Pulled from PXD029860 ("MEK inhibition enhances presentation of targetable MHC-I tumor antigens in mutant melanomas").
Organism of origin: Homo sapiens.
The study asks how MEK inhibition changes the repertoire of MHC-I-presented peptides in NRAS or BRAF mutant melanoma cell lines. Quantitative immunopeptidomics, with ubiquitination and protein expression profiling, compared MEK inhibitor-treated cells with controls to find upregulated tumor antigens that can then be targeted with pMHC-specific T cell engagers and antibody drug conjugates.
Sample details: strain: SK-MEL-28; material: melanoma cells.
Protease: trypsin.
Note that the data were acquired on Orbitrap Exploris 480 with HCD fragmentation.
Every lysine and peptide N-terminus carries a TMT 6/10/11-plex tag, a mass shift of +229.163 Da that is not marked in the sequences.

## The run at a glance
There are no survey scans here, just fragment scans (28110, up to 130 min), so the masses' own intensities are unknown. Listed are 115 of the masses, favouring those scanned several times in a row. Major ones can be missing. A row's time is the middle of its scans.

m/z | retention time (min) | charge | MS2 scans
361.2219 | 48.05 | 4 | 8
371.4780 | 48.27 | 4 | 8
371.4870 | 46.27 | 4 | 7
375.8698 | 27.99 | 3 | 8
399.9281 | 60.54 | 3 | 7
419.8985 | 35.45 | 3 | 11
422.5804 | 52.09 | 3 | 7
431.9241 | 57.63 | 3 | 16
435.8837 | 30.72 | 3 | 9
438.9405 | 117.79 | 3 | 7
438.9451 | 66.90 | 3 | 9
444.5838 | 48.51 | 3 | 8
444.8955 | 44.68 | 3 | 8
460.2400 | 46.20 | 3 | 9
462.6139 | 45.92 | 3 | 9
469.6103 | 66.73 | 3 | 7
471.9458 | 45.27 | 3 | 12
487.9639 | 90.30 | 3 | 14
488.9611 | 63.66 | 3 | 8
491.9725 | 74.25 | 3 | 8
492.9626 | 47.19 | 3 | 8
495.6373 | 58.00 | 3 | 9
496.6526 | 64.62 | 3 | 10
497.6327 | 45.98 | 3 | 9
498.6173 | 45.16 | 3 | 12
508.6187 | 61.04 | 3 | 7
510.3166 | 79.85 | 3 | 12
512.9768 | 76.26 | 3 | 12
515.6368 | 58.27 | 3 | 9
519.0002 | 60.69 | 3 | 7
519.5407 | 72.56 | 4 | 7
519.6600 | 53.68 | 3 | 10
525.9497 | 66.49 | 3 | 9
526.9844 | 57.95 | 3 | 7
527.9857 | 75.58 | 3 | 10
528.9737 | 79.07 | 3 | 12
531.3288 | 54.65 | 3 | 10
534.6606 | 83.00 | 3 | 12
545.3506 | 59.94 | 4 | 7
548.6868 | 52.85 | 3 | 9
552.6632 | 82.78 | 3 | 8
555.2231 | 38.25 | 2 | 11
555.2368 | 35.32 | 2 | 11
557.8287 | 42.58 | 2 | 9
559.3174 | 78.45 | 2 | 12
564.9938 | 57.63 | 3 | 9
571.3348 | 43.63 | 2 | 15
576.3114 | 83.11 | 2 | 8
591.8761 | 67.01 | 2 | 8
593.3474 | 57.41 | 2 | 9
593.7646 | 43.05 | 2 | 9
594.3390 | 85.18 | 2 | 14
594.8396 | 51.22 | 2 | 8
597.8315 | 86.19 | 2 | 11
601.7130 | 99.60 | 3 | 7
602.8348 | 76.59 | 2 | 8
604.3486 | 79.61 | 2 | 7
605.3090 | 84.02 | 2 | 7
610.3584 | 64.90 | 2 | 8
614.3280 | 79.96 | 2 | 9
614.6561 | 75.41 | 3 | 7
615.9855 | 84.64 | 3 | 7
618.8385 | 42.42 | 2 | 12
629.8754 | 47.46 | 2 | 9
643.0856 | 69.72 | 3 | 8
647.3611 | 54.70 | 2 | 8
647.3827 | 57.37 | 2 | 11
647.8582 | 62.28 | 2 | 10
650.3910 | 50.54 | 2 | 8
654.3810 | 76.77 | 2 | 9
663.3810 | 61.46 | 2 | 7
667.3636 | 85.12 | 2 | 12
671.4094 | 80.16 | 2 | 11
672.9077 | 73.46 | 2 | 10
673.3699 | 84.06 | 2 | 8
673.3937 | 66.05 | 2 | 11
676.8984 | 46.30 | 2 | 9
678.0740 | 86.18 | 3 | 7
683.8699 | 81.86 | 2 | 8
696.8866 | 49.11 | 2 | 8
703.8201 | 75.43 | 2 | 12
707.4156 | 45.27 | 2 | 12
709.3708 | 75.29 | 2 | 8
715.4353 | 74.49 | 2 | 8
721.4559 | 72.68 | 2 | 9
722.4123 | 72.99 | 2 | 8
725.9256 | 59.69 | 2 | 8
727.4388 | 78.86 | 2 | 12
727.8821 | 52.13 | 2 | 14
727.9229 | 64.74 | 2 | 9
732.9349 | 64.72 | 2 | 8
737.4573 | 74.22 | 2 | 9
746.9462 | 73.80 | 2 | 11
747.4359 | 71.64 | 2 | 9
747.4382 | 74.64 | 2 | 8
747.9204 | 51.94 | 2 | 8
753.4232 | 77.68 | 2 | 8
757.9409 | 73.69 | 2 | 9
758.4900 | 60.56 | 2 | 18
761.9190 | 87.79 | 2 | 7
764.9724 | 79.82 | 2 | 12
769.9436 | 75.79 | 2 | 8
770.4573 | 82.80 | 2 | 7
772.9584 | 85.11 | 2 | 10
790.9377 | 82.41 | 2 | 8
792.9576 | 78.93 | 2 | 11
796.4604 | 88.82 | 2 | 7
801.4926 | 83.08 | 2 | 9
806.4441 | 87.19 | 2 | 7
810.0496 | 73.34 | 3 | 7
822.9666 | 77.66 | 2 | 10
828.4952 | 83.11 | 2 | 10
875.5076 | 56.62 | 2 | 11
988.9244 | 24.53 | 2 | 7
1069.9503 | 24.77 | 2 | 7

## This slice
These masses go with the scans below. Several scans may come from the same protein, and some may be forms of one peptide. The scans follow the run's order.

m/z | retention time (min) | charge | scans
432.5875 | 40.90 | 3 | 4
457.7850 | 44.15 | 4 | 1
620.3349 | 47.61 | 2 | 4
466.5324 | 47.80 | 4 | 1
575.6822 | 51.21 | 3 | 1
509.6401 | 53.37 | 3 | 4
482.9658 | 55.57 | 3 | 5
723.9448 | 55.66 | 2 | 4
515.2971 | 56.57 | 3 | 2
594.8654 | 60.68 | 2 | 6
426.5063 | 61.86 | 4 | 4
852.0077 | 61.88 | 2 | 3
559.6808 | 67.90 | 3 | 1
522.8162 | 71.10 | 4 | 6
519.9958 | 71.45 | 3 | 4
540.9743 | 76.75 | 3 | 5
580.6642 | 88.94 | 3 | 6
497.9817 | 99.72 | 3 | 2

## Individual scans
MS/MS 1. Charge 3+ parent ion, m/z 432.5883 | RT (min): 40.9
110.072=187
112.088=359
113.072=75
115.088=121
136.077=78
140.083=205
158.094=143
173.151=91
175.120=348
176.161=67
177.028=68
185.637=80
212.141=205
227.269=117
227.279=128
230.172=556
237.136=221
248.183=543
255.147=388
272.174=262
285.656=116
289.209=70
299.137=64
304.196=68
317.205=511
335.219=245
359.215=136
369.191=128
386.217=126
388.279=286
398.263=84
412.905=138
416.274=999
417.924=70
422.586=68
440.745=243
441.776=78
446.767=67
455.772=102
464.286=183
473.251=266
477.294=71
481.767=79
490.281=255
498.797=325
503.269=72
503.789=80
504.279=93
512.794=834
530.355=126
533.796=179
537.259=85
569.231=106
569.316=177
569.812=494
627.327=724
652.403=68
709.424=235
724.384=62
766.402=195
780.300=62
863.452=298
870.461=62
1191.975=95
What each peak is: 175.120 y1, 272.174 y2, 386.217 y3, 473.251 y4, 285.656 y5(2+), 627.327 y6, 440.745 y8(2+), 490.281 y9(2+), 317.205 b1, 416.274 b2, 335.219 b4(2+), 455.772 b7(2+), 512.794 b8(2+), 158.094 y1-17, 255.147 y2-17, 369.191 y3-17, 766.402 y7-17, 863.452 y8-17, 481.767 y9-17(2+), 398.263 b2-18, 652.403 b4-17, 709.424 b5-17, 446.767 b7-18(2+), 503.789 b8-18(2+), 504.279 b8-17(2+), 289.209 a1, 388.279 a2, 299.137 PSN internal, 112.088 imm. R-17, 230.172 whole tag
Top hit: SVPRGPSNPR
Confidence: 0.98

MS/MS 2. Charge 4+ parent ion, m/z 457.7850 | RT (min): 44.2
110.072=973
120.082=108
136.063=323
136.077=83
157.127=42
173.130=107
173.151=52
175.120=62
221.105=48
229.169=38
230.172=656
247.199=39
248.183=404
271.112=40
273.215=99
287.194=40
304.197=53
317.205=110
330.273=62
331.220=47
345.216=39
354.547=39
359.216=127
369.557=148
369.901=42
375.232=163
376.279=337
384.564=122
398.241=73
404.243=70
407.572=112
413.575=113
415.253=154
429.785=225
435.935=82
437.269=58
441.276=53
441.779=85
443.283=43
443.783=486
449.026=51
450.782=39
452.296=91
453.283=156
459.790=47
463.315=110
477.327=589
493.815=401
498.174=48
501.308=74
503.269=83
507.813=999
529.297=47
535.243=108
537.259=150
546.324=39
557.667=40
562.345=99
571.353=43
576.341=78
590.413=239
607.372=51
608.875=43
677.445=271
What each peak is: 376.279 y1, 477.327 y2, 590.413 y3, 677.445 y4, 287.194 b1, 415.253 b2, 529.297 b3, 443.783 b4(2+), 507.813 b5(2+), 576.341 b6(2+), 384.564 b6(3+), 413.575 b7(3+), 453.283 precursor-18(4+), 110.072 imm. H, 230.172 whole tag
Top hit: GQNKQHSITK
Confidence: 0.99

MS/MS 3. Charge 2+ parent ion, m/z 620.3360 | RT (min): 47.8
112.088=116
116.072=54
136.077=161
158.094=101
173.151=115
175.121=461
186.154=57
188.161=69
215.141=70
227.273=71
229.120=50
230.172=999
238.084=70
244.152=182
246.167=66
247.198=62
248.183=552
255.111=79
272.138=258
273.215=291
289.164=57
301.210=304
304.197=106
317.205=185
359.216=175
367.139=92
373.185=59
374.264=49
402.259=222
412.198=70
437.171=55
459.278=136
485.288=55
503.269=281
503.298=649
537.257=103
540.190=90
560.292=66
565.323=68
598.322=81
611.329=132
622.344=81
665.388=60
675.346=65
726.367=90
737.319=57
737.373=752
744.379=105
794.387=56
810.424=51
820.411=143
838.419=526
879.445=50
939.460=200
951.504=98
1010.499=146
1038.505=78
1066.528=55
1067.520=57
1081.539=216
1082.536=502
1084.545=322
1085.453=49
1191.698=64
What each peak is: 175.121 y1, 289.164 y2, 503.298 y4, 675.346 y6, 939.460 y8, 301.210 b1, 402.259 b2, 565.323 b3, 622.344 b4, 737.373 b5, 838.419 b6, 951.504 b7, 158.094 y1-17, 272.138 y2-17, 485.288 y4-18, 820.411 b6-18, 273.215 a1, 374.264 a2, 810.424 a6, 611.329 precursor-18(2+), 215.141 TI internal, 437.171 TYGD internal, 112.088 imm. R-17, 136.077 imm. Y, 230.172 whole tag
Top hit: ATYGDTINR
Confidence: 0.99

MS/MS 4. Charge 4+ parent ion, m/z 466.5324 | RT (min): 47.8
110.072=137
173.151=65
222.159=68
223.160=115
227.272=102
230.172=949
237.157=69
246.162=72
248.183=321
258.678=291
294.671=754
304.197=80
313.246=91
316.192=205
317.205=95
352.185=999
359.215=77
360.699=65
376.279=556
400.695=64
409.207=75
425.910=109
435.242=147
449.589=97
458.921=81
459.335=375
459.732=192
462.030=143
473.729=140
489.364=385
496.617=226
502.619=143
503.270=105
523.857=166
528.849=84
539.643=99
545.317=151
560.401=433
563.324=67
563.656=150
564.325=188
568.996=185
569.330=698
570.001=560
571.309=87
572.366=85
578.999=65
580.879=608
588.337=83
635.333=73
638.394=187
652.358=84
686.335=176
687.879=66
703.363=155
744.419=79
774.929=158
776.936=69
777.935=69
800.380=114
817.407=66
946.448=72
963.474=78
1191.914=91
What each peak is: 376.279 y1, 489.364 y2, 560.401 y3, 459.335 y4(2+), 523.857 y5(2+), 580.879 y6(2+), 638.394 y7(2+), 237.157 b2(2+), 588.337 b3, 294.671 b3(2+), 703.363 b4, 352.185 b4(2+), 817.407 b5, 409.207 b5(2+), 946.448 b6, 473.729 b6(2+), 652.358 b7(2+), 435.242 b7(3+), 687.879 b8(2+), 458.921 b8(3+), 744.419 b9(2+), 496.617 b9(3+), 572.366 y6-17(2+), 571.309 b3-17, 686.335 b4-17, 800.380 b5-17, 400.695 b5-17(2+), 462.030 precursor-18(4+), 230.172 whole tag
Top hit: RSDDNEKALK
Confidence: 0.99

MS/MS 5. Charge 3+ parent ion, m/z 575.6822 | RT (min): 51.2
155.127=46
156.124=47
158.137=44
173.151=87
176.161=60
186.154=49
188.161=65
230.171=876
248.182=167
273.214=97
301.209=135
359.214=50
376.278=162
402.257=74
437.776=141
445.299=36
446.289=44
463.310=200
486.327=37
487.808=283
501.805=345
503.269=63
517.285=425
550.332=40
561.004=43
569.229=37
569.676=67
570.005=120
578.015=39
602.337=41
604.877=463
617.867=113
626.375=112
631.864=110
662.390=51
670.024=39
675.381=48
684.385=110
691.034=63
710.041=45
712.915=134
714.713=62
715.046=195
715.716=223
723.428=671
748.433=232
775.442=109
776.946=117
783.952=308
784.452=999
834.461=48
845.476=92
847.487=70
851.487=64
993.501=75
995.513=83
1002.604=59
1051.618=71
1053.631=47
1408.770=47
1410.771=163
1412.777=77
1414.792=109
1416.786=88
What each peak is: 376.278 y1, 463.310 y2, 626.375 y3, 723.428 y4, 851.487 y5, 604.877 y6(2+), 662.390 y7(2+), 712.915 y8(2+), 301.209 b1, 402.257 b2, 517.285 b3, 437.776 b4(2+), 1002.604 b5, 501.805 b5(2+), 550.332 b6(2+), 631.864 b7(2+), 675.381 b8(2+), 445.299 y2-18, 834.461 y5-17, 273.214 a1, 569.676 precursor-18(3+), 570.005 precursor-17(3+), 230.171 whole tag
Top hit: ATDKQPYSK
Confidence: 0.99

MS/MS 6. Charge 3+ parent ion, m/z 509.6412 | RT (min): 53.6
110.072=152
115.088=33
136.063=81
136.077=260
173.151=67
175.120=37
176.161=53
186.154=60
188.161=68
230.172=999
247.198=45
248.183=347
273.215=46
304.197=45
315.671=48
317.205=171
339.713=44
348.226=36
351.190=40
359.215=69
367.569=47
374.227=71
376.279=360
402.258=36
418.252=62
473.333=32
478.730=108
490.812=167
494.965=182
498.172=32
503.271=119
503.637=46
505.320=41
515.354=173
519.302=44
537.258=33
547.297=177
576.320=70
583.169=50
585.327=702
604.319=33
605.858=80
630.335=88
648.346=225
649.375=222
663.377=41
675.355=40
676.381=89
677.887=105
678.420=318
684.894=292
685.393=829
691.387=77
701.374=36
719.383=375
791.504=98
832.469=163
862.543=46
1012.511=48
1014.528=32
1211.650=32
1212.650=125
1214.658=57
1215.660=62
What each peak is: 376.279 y1, 348.226 y3(2+), 490.812 y6(2+), 605.858 y8(2+), 317.205 b1, 418.252 b2, 547.297 b3, 648.346 b4, 719.383 b5, 832.469 b6, 576.320 b8(2+), 515.354 y2-17, 678.420 y3-17, 339.713 y3-17(2+), 791.504 y4-17, 862.543 y5-17, 630.335 b4-18, 701.374 b5-18, 519.302 a3, 691.387 a5, 503.637 precursor-18(3+), 136.077 imm. Y, 230.172 whole tag
Top hit: STETALYRK
Confidence: 0.99

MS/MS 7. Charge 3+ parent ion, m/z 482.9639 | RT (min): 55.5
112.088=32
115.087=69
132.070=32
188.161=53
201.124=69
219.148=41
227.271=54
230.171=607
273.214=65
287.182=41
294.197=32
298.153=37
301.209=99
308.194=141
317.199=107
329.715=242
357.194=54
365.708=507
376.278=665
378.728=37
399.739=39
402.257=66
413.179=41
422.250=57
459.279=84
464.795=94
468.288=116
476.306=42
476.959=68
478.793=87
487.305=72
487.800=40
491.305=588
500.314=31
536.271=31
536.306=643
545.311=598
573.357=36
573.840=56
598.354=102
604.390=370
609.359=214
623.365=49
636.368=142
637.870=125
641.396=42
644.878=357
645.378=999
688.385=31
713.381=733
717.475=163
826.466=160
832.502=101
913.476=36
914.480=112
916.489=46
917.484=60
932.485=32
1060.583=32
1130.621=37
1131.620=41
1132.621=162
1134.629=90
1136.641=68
What each peak is: 376.278 y1, 491.305 y2, 604.390 y3, 717.475 y4, 832.502 y5, 573.840 y8(2+), 301.209 b1, 402.257 b2, 459.279 b3, 308.194 b4(2+), 365.708 b5(2+), 422.250 b6(2+), 478.793 b7(2+), 536.306 b8(2+), 598.354 b4-17, 713.381 b5-17, 357.194 b5-17(2+), 826.466 b6-17, 273.214 a1, 476.959 precursor-18(3+), 112.088 imm. R-17, 230.171 whole tag
Top hit: ATGRDIIDK
Confidence: 0.99

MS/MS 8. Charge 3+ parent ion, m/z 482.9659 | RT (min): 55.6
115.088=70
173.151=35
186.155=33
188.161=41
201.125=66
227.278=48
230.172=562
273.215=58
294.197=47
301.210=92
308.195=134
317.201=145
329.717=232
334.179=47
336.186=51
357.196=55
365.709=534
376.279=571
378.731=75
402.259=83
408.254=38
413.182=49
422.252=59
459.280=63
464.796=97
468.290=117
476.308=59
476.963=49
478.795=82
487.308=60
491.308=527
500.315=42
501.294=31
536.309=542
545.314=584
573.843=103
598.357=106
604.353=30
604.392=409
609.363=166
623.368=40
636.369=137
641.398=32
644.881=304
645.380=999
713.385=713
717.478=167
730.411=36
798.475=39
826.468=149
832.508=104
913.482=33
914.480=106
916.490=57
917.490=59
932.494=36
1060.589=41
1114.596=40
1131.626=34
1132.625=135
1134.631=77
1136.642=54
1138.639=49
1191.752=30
The same precursor as scan 7 and at about the same time. Recurring here: scan 7's b7(2+), b8(2+), y1, y2, y3, y4, y5 and y8(2+).
What each peak is: 376.279 y1, 491.308 y2, 604.392 y3, 717.478 y4, 832.508 y5, 573.843 y8(2+), 301.210 b1, 402.259 b2, 459.280 b3, 308.195 b4(2+), 730.411 b5, 365.709 b5(2+), 422.252 b6(2+), 478.795 b7(2+), 536.309 b8(2+), 598.357 b4-17, 713.385 b5-17, 357.196 b5-17(2+), 826.468 b6-17, 273.215 a1, 476.963 precursor-18(3+), 230.172 whole tag
Top hit: ATGRDIIDK
Confidence: 0.99

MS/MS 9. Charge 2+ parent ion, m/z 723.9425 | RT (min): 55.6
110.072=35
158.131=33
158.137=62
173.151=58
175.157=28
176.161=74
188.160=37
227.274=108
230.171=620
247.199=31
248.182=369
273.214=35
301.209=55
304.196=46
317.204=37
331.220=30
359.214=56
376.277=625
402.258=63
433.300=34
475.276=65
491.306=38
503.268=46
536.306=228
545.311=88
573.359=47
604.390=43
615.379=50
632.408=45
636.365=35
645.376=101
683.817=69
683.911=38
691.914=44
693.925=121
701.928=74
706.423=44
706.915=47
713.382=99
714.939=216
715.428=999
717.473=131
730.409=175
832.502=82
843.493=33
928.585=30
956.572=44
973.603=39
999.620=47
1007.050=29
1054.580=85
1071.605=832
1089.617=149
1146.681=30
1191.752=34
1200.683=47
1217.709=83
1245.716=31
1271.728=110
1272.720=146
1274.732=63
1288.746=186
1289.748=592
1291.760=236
Same neutral mass as scan 7, at another charge and at about the same time. The peaks in common include that scan's b1, b2, b8(2+), y1, y2, y3, y4 and y5.
What each peak is: 376.277 y1, 491.306 y2, 604.390 y3, 717.473 y4, 832.502 y5, 1146.681 y8, 301.209 b1, 402.258 b2, 615.379 b4, 730.409 b5, 843.493 b6, 956.572 b7, 1071.605 b8, 536.306 b8(2+), 713.382 b5-17, 1054.580 b8-17, 273.214 a1, 928.585 a7, 714.939 precursor-18(2+), 715.428 precursor-17(2+), 230.171 whole tag
Top hit: ATGRDIIDK
Confidence: 0.99

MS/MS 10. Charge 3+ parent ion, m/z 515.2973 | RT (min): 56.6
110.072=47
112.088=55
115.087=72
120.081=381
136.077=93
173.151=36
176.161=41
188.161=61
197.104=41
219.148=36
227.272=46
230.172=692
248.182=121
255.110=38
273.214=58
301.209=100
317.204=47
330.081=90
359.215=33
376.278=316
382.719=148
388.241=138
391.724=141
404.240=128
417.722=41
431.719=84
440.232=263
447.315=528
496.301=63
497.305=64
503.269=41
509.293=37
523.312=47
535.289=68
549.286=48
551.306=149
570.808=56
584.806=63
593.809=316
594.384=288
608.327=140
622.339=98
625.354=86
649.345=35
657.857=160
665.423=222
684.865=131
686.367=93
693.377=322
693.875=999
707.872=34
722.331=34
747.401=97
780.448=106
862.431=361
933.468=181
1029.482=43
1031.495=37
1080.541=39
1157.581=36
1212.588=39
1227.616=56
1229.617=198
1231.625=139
What each peak is: 376.278 y1, 447.315 y2, 594.384 y3, 665.423 y4, 780.448 y5, 622.339 y9(2+), 301.209 b1, 388.241 b2, 551.306 b3, 608.327 b4, 382.719 b5(2+), 440.232 b6(2+), 549.286 b8(2+), 584.806 b9(2+), 747.401 b5-17, 862.431 b6-17, 431.719 b6-17(2+), 933.468 b7-17, 1080.541 b8-17, 273.214 a1, 523.312 a3, 509.293 precursor-18(3+), 112.088 imm. R-17, 120.081 imm. F, 136.077 imm. Y, 230.172 whole tag
Top hit: ASYGRDAFAK
Confidence: 0.99

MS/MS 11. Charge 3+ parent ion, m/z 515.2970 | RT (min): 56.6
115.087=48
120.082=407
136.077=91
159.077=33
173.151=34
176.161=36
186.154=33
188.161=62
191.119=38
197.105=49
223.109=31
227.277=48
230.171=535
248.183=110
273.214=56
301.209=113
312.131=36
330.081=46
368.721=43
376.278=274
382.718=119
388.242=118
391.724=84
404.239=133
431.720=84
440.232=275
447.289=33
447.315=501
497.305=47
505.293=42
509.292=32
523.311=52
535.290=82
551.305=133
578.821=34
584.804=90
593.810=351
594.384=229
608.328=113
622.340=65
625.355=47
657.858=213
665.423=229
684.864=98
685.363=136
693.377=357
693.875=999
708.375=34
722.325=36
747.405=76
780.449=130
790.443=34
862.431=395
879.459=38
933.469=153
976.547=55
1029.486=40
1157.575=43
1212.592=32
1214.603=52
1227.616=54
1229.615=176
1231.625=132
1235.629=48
The same precursor as scan 10 and at about the same time. The peaks in common include scan 10's b6(2+), b9(2+), y1, y2, y3, y4, y5 and y9(2+).
What each peak is: 376.278 y1, 447.315 y2, 594.384 y3, 665.423 y4, 780.449 y5, 578.821 y8(2+), 622.340 y9(2+), 301.209 b1, 388.242 b2, 551.305 b3, 608.328 b4, 382.718 b5(2+), 879.459 b6, 440.232 b6(2+), 584.804 b9(2+), 976.547 y7-17, 747.405 b5-17, 862.431 b6-17, 431.720 b6-17(2+), 933.469 b7-17, 273.214 a1, 523.311 a3, 509.292 precursor-18(3+), 120.082 imm. F, 136.077 imm. Y, 230.171 whole tag
Top hit: ASYGRDAFAK
Confidence: 0.99

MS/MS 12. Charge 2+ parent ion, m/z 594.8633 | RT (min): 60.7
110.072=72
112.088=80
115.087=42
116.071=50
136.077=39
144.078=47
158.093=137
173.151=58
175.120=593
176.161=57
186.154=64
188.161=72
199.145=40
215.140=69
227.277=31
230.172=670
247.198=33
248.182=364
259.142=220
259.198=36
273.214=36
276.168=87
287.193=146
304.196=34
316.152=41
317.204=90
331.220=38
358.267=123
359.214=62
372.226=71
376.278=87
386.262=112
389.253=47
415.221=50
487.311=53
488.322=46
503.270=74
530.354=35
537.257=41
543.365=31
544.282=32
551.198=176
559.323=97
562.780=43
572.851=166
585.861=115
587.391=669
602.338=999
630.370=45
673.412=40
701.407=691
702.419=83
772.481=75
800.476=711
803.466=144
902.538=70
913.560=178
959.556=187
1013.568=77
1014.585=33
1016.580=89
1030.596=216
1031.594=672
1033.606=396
What each peak is: 175.120 y1, 276.168 y2, 389.253 y3, 488.322 y4, 587.391 y5, 702.419 y6, 803.466 y7, 902.538 y8, 287.193 b1, 386.262 b2, 487.311 b3, 602.338 b4, 701.407 b5, 800.476 b6, 913.560 b7, 158.093 y1-17, 259.142 y2-17, 372.226 y3-17, 259.198 a1, 358.267 a2, 673.412 a5, 772.481 a6, 585.861 precursor-18(2+), 199.145 VV internal, 215.140 IT internal, 316.152 VTD internal, 415.221 VTDV internal, 112.088 imm. R-17, 230.172 whole tag
Top hit: GVTDVVITR
Confidence: 0.99

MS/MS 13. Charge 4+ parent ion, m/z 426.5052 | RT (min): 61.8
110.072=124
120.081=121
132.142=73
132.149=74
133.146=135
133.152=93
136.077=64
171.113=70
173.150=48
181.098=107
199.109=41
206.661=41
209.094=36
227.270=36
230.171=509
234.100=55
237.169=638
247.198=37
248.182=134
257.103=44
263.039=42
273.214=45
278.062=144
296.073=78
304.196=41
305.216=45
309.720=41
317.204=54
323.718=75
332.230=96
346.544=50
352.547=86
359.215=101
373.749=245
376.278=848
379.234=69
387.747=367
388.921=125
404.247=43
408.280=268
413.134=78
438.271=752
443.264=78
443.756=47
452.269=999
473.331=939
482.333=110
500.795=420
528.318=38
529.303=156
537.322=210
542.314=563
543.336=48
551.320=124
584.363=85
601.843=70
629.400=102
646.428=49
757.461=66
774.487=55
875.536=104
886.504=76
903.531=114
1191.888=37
What each peak is: 376.278 y1, 473.331 y2, 237.169 y2(2+), 646.428 b3, 323.718 b3(2+), 774.487 b4, 387.747 b4(2+), 903.531 b5, 452.269 b5(2+), 500.795 b6(2+), 551.320 b7(2+), 584.363 y3-18, 482.333 b2-17, 629.400 b3-17, 757.461 b4-17, 379.234 b4-17(2+), 886.504 b5-17, 443.264 b5-18(2+), 443.756 b5-17(2+), 542.314 b7-18(2+), 875.536 a5, 171.113 PT-28 internal, 181.098 PT-18 internal, 199.109 PT internal, 120.081 imm. F, 230.171 whole tag
Top hit: RIFQEPTEPK
Confidence: 0.99

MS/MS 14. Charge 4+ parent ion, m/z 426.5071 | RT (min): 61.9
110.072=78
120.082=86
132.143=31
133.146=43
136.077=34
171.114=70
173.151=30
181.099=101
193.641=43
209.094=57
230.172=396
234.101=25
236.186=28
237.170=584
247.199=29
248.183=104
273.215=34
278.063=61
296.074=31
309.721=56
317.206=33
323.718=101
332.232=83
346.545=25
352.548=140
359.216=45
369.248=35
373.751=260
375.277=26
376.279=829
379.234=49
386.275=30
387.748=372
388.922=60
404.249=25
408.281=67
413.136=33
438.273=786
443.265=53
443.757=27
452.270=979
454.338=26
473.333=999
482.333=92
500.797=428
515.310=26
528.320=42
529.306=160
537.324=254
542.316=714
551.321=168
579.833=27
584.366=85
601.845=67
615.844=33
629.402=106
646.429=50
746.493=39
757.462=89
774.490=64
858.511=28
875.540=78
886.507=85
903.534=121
The same precursor as scan 13 and at about the same time. The peaks in common include that scan's b4(2+), b5, b5(2+), b6(2+), b7(2+), y1, y2 and y2(2+).
What each peak is: 376.279 y1, 473.333 y2, 237.170 y2(2+), 386.275 b1, 193.641 b1(2+), 646.429 b3, 323.718 b3(2+), 774.490 b4, 387.748 b4(2+), 903.534 b5, 452.270 b5(2+), 500.797 b6(2+), 551.321 b7(2+), 615.844 b8(2+), 584.366 y3-18, 482.333 b2-17, 629.402 b3-17, 757.462 b4-17, 379.234 b4-17(2+), 886.507 b5-17, 443.265 b5-18(2+), 443.757 b5-17(2+), 542.316 b7-18(2+), 746.493 a4, 875.540 a5, 120.082 imm. F, 230.172 whole tag
Top hit: RIFQEPTEPK
Confidence: 0.99

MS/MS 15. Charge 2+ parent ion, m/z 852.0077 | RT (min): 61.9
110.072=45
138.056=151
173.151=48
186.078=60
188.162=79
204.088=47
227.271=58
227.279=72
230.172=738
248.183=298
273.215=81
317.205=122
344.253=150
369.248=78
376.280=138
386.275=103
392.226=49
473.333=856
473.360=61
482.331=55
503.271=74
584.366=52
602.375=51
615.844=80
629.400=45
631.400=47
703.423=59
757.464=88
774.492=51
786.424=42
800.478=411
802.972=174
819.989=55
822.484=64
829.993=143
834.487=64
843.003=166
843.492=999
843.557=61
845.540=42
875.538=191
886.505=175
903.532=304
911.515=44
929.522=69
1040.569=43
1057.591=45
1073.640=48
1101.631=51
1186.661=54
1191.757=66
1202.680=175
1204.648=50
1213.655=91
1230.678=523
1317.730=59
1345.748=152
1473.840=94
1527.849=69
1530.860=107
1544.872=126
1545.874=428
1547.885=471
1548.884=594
Same neutral mass as scan 14, in a different charge state and at about the same time. Shared peaks include scan 14's b1, b4, b5, b8(2+), y1 and y2.
What each peak is: 376.280 y1, 473.333 y2, 602.375 y3, 703.423 y4, 800.478 y5, 929.522 y6, 1057.591 y7, 1204.648 y8, 1317.730 y9, 386.275 b1, 774.492 b4, 903.532 b5, 1101.631 b7, 1230.678 b8, 615.844 b8(2+), 584.366 y3-18, 392.226 y5-17(2+), 911.515 y6-18, 482.331 b2-17, 629.400 b3-17, 757.464 b4-17, 886.505 b5-17, 1213.655 b8-17, 875.538 a5, 1073.640 a7, 1202.680 a8, 843.003 precursor-18(2+), 843.492 precursor-17(2+), 230.172 whole tag
Top hit: RIFQEPTEPK
Confidence: 0.99

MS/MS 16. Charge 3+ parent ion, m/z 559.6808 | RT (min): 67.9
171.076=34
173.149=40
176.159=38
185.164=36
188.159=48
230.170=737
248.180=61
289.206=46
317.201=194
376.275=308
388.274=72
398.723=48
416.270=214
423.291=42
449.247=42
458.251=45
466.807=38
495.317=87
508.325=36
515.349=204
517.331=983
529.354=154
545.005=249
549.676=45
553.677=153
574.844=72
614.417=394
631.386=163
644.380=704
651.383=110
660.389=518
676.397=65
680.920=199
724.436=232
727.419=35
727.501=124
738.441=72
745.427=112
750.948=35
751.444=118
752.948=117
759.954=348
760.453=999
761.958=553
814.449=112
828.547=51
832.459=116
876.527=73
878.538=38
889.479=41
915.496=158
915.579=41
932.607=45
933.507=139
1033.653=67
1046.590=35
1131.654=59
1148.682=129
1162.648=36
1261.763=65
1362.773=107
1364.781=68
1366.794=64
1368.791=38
What each peak is: 376.275 y1, 423.291 y5(2+), 932.607 y6, 466.807 y6(2+), 1033.653 y7, 517.331 y7(2+), 1148.682 y8, 574.844 y8(2+), 1261.763 y9, 631.386 y9(2+), 680.920 y10(2+), 317.201 b1, 416.270 b2, 529.354 b3, 644.380 b4, 745.427 b5, 832.459 b6, 933.507 b7, 1046.590 b8, 651.383 b10(2+), 515.349 y2-17, 614.417 y3-17, 727.501 y4-17, 828.547 y5-17, 915.579 y6-17, 508.325 y7-18(2+), 1131.654 y8-17, 727.419 b5-18, 814.449 b6-18, 915.496 b7-18, 289.206 a1, 388.274 a2, 553.677 precursor-18(3+), 230.170 whole tag
Top hit: SVIDTSTIVRK
Confidence: 0.99

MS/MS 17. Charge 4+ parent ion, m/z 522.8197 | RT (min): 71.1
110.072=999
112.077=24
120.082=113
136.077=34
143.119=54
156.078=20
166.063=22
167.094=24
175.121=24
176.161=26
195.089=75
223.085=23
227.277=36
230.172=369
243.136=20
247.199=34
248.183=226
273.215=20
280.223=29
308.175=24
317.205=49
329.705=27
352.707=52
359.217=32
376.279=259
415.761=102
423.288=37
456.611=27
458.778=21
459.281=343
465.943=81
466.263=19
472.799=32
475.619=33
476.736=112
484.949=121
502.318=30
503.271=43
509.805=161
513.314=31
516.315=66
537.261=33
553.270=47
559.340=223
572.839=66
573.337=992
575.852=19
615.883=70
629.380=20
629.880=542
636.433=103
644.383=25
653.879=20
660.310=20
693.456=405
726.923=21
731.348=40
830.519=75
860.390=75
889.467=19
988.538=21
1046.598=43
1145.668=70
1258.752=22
What each peak is: 376.279 y1, 636.433 y3, 693.456 y4, 830.519 y5, 415.761 y5(2+), 459.281 b4(2+), 1046.598 b5, 1145.668 b6, 573.337 b6(2+), 1258.752 b7, 629.880 b7(2+), 465.943 b8(3+), 726.923 b9(2+), 484.949 b9(3+), 167.094 HG-28 internal, 195.089 HG internal, 308.175 IHG internal, 110.072 imm. H, 120.082 imm. F, 230.172 whole tag
Top hit: KTNDEVIHGIFK
Confidence: 0.99

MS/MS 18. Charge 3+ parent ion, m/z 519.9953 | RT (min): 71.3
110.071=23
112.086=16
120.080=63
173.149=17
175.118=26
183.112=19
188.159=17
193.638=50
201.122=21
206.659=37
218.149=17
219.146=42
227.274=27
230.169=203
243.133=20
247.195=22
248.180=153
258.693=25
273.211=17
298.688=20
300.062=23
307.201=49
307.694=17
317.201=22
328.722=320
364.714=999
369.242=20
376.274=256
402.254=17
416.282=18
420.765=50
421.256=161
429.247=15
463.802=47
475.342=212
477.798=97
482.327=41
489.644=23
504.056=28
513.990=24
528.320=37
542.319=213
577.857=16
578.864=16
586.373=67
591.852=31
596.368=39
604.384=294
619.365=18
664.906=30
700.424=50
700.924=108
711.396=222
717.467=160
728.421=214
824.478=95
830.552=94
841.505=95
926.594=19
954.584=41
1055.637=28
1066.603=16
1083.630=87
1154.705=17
What each peak is: 376.274 y1, 475.342 y2, 604.384 y3, 717.467 y4, 830.552 y5, 193.638 b1(2+), 307.201 b3(2+), 728.421 b4, 364.714 b4(2+), 841.505 b5, 421.256 b5(2+), 954.584 b6, 477.798 b6(2+), 1083.630 b7, 542.319 b7(2+), 591.852 b8(2+), 586.373 y3-18, 482.327 b2-17, 596.368 b3-17, 298.688 b3-17(2+), 711.396 b4-17, 824.478 b5-17, 1066.603 b7-17, 700.424 a4, 926.594 a6, 1055.637 a7, 513.990 precursor-18(3+), 243.133 IE internal, 112.086 imm. R-17, 230.169 whole tag
Top hit: RINDIIEVK
Confidence: 0.99

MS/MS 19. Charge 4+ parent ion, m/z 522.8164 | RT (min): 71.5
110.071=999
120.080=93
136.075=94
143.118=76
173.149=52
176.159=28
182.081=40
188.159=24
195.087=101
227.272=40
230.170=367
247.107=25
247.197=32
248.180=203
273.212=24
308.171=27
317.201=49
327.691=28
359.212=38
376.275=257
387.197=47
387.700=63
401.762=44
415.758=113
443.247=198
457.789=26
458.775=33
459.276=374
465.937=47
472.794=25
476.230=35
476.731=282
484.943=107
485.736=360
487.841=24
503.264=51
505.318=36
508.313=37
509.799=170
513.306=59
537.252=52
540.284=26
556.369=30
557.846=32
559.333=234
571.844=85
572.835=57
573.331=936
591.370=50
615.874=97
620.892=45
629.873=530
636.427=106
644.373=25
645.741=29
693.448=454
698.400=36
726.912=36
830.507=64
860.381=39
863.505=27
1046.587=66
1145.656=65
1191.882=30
The same precursor as scan 17 and at about the same time. The peaks in common include that scan's b8(3+), b9(2+), b9(3+), y1, y3, y4, y5 and y5(2+).
What each peak is: 376.275 y1, 636.427 y3, 693.448 y4, 830.507 y5, 415.758 y5(2+), 401.762 b3(2+), 459.276 b4(2+), 1046.587 b5, 1145.656 b6, 573.331 b6(2+), 629.873 b7(2+), 698.400 b8(2+), 465.937 b8(3+), 726.912 b9(2+), 484.943 b9(3+), 195.087 HG internal, 308.171 IHG internal, 110.071 imm. H, 120.080 imm. F, 230.170 whole tag
Top hit: KTNDEVIHGIFK
Confidence: 0.99

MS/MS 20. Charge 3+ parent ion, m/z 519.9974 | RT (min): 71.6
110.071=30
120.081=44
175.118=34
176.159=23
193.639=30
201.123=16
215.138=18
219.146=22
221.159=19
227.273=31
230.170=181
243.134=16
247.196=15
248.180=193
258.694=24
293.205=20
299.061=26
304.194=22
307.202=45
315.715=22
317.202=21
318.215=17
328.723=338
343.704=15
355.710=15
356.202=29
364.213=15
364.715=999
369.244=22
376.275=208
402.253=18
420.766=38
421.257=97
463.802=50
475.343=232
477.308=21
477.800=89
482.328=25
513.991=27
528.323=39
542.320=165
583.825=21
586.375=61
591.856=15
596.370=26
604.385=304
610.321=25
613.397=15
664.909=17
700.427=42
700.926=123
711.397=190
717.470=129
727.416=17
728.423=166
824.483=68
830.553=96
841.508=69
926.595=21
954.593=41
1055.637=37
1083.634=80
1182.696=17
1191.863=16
The same precursor as scan 18 and at about the same time. Recurring here: scan 18's b7, b7(2+), b8(2+), y1, y2, y3, y4 and y5.
What each peak is: 376.275 y1, 475.343 y2, 604.385 y3, 717.470 y4, 830.553 y5, 193.639 b1(2+), 613.397 b3, 307.202 b3(2+), 728.423 b4, 364.715 b4(2+), 841.508 b5, 421.257 b5(2+), 954.593 b6, 477.800 b6(2+), 1083.634 b7, 542.320 b7(2+), 1182.696 b8, 591.856 b8(2+), 586.375 y3-18, 482.328 b2-17, 596.370 b3-17, 711.397 b4-17, 355.710 b4-18(2+), 356.202 b4-17(2+), 824.483 b5-17, 700.427 a4, 926.595 a6, 1055.637 a7, 513.991 precursor-18(3+), 215.138 IE-28 internal, 243.134 IE internal, 230.170 whole tag
Top hit: RINDIIEVK
Confidence: 0.99

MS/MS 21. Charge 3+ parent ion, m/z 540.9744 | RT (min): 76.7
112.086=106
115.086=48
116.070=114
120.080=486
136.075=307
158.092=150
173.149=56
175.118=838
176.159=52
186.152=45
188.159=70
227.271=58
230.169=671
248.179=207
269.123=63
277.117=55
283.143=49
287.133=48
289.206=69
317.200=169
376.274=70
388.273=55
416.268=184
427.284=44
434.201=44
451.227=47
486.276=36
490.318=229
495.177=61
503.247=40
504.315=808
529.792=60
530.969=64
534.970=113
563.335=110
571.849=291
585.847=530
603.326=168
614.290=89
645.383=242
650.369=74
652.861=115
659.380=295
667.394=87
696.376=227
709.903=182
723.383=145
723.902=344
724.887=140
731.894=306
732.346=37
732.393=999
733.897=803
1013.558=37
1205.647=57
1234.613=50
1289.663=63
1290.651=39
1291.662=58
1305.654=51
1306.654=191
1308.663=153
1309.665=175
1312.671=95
What each peak is: 175.118 y1, 451.227 y3, 614.290 y4, 486.276 y5(2+), 529.792 y6(2+), 1205.647 y7, 603.326 y7(2+), 652.861 y8(2+), 317.200 b1, 416.268 b2, 563.335 b3, 650.369 b4, 504.315 b5(2+), 585.847 b6(2+), 659.380 b7(2+), 723.902 b8(2+), 158.092 y1-17, 287.133 y2-17, 434.201 y3-17, 289.206 a1, 388.273 a2, 534.970 precursor-18(3+), 277.117 FE internal, 112.086 imm. R-17, 120.080 imm. F, 136.075 imm. Y, 230.169 whole tag
Top hit: SVFSKYFER
Confidence: 0.98

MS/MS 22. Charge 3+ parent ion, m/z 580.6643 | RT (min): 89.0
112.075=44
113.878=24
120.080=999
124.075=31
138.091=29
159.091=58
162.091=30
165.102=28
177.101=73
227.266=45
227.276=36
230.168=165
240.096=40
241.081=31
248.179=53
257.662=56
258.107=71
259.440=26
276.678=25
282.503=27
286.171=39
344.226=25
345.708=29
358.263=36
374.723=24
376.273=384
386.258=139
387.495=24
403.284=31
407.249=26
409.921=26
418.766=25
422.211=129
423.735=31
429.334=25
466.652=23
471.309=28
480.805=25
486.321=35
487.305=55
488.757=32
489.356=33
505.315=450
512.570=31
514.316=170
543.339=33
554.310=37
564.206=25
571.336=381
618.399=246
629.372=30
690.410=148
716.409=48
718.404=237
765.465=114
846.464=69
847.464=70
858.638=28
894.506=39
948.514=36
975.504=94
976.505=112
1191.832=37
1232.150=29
What each peak is: 376.273 y1, 505.315 y2, 618.399 y3, 765.465 y4, 894.506 y5, 386.258 b2, 514.316 b3, 571.336 b4, 718.404 b5, 846.464 b6, 975.504 b7, 487.305 y2-18, 374.723 y4-17(2+), 554.310 b4-17, 358.263 a2, 486.321 a3, 543.339 a4, 690.410 a5, 240.096 QE-18 internal, 258.107 QE internal, 120.080 imm. F, 230.168 whole tag, 847.464 b6+i, 976.505 b7+i
Top hit: GVQGFQEFLEK
Confidence: 0.99

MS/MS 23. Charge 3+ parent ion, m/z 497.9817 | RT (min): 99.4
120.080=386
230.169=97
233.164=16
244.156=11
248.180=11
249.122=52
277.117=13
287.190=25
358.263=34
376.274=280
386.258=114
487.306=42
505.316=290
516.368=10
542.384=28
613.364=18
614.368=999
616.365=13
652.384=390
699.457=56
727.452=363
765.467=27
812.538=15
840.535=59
What each peak is: 376.274 y1, 505.316 y2, 652.384 y3, 765.467 y4, 287.190 b1, 386.258 b2, 614.368 b4, 727.452 b5, 840.535 b6, 487.306 y2-18, 244.156 y2-18(2+), 358.263 a2, 699.457 a5, 812.538 a6, 249.122 FE-28 internal, 277.117 FE internal, 120.080 imm. F, 230.169 whole tag
Top hit: GVIDLIFEK
Confidence: 0.99

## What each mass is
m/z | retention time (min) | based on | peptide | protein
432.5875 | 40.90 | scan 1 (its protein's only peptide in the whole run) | SVPRGPSNPR | SPECC1 (rests on one peptide)
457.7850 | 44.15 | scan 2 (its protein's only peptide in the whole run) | GQNKQHSITK | EDF1 (rests on one peptide)
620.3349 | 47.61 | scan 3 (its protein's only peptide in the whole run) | ATYGDTINR | SNX13 (rests on one peptide)
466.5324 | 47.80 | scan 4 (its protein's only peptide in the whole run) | RSDDNEKALK | AK2 (rests on one peptide)
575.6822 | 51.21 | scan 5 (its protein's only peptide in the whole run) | ATDKQPYSK | UGCG (rests on one peptide)
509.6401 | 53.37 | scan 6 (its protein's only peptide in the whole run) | STETALYRK | FKBP8 (rests on one peptide)
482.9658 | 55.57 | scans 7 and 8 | ATGRDIIDK | MYO1D
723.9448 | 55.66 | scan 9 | ATGRDIIDK | MYO1D
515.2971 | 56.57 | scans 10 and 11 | ASYGRDAFAK | MYO1D
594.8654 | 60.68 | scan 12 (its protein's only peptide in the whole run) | GVTDVVITR | OGFOD3 (rests on one peptide)
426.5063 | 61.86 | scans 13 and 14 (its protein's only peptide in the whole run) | RIFQEPTEPK | RRM2 (rests on one peptide)
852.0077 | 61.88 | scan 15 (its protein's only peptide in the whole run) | RIFQEPTEPK | RRM2 (rests on one peptide)
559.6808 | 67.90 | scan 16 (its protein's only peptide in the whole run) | SVIDTSTIVRK | STRN (rests on one peptide)
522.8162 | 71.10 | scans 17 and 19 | KTNDEVIHGIFK | TNPO3
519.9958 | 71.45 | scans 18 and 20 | RINDIIEVK | MYO1D
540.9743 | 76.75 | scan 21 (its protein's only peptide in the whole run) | SVFSKYFER | RIGI (rests on one peptide)
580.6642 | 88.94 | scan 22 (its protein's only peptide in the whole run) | GVQGFQEFLEK | FAM120C (rests on one peptide)
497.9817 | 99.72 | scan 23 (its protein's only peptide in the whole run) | GVIDLIFEK | EIF4G1 (rests on one peptide)

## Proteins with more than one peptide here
- Scans 7, 8, 9, 10, 11, 18 and 20: 3 peptides of Unconventional myosin-Id (MYO1D, O94832). These scans cover residues 321-329, 336-345 and 358-366 of its 1006 residues.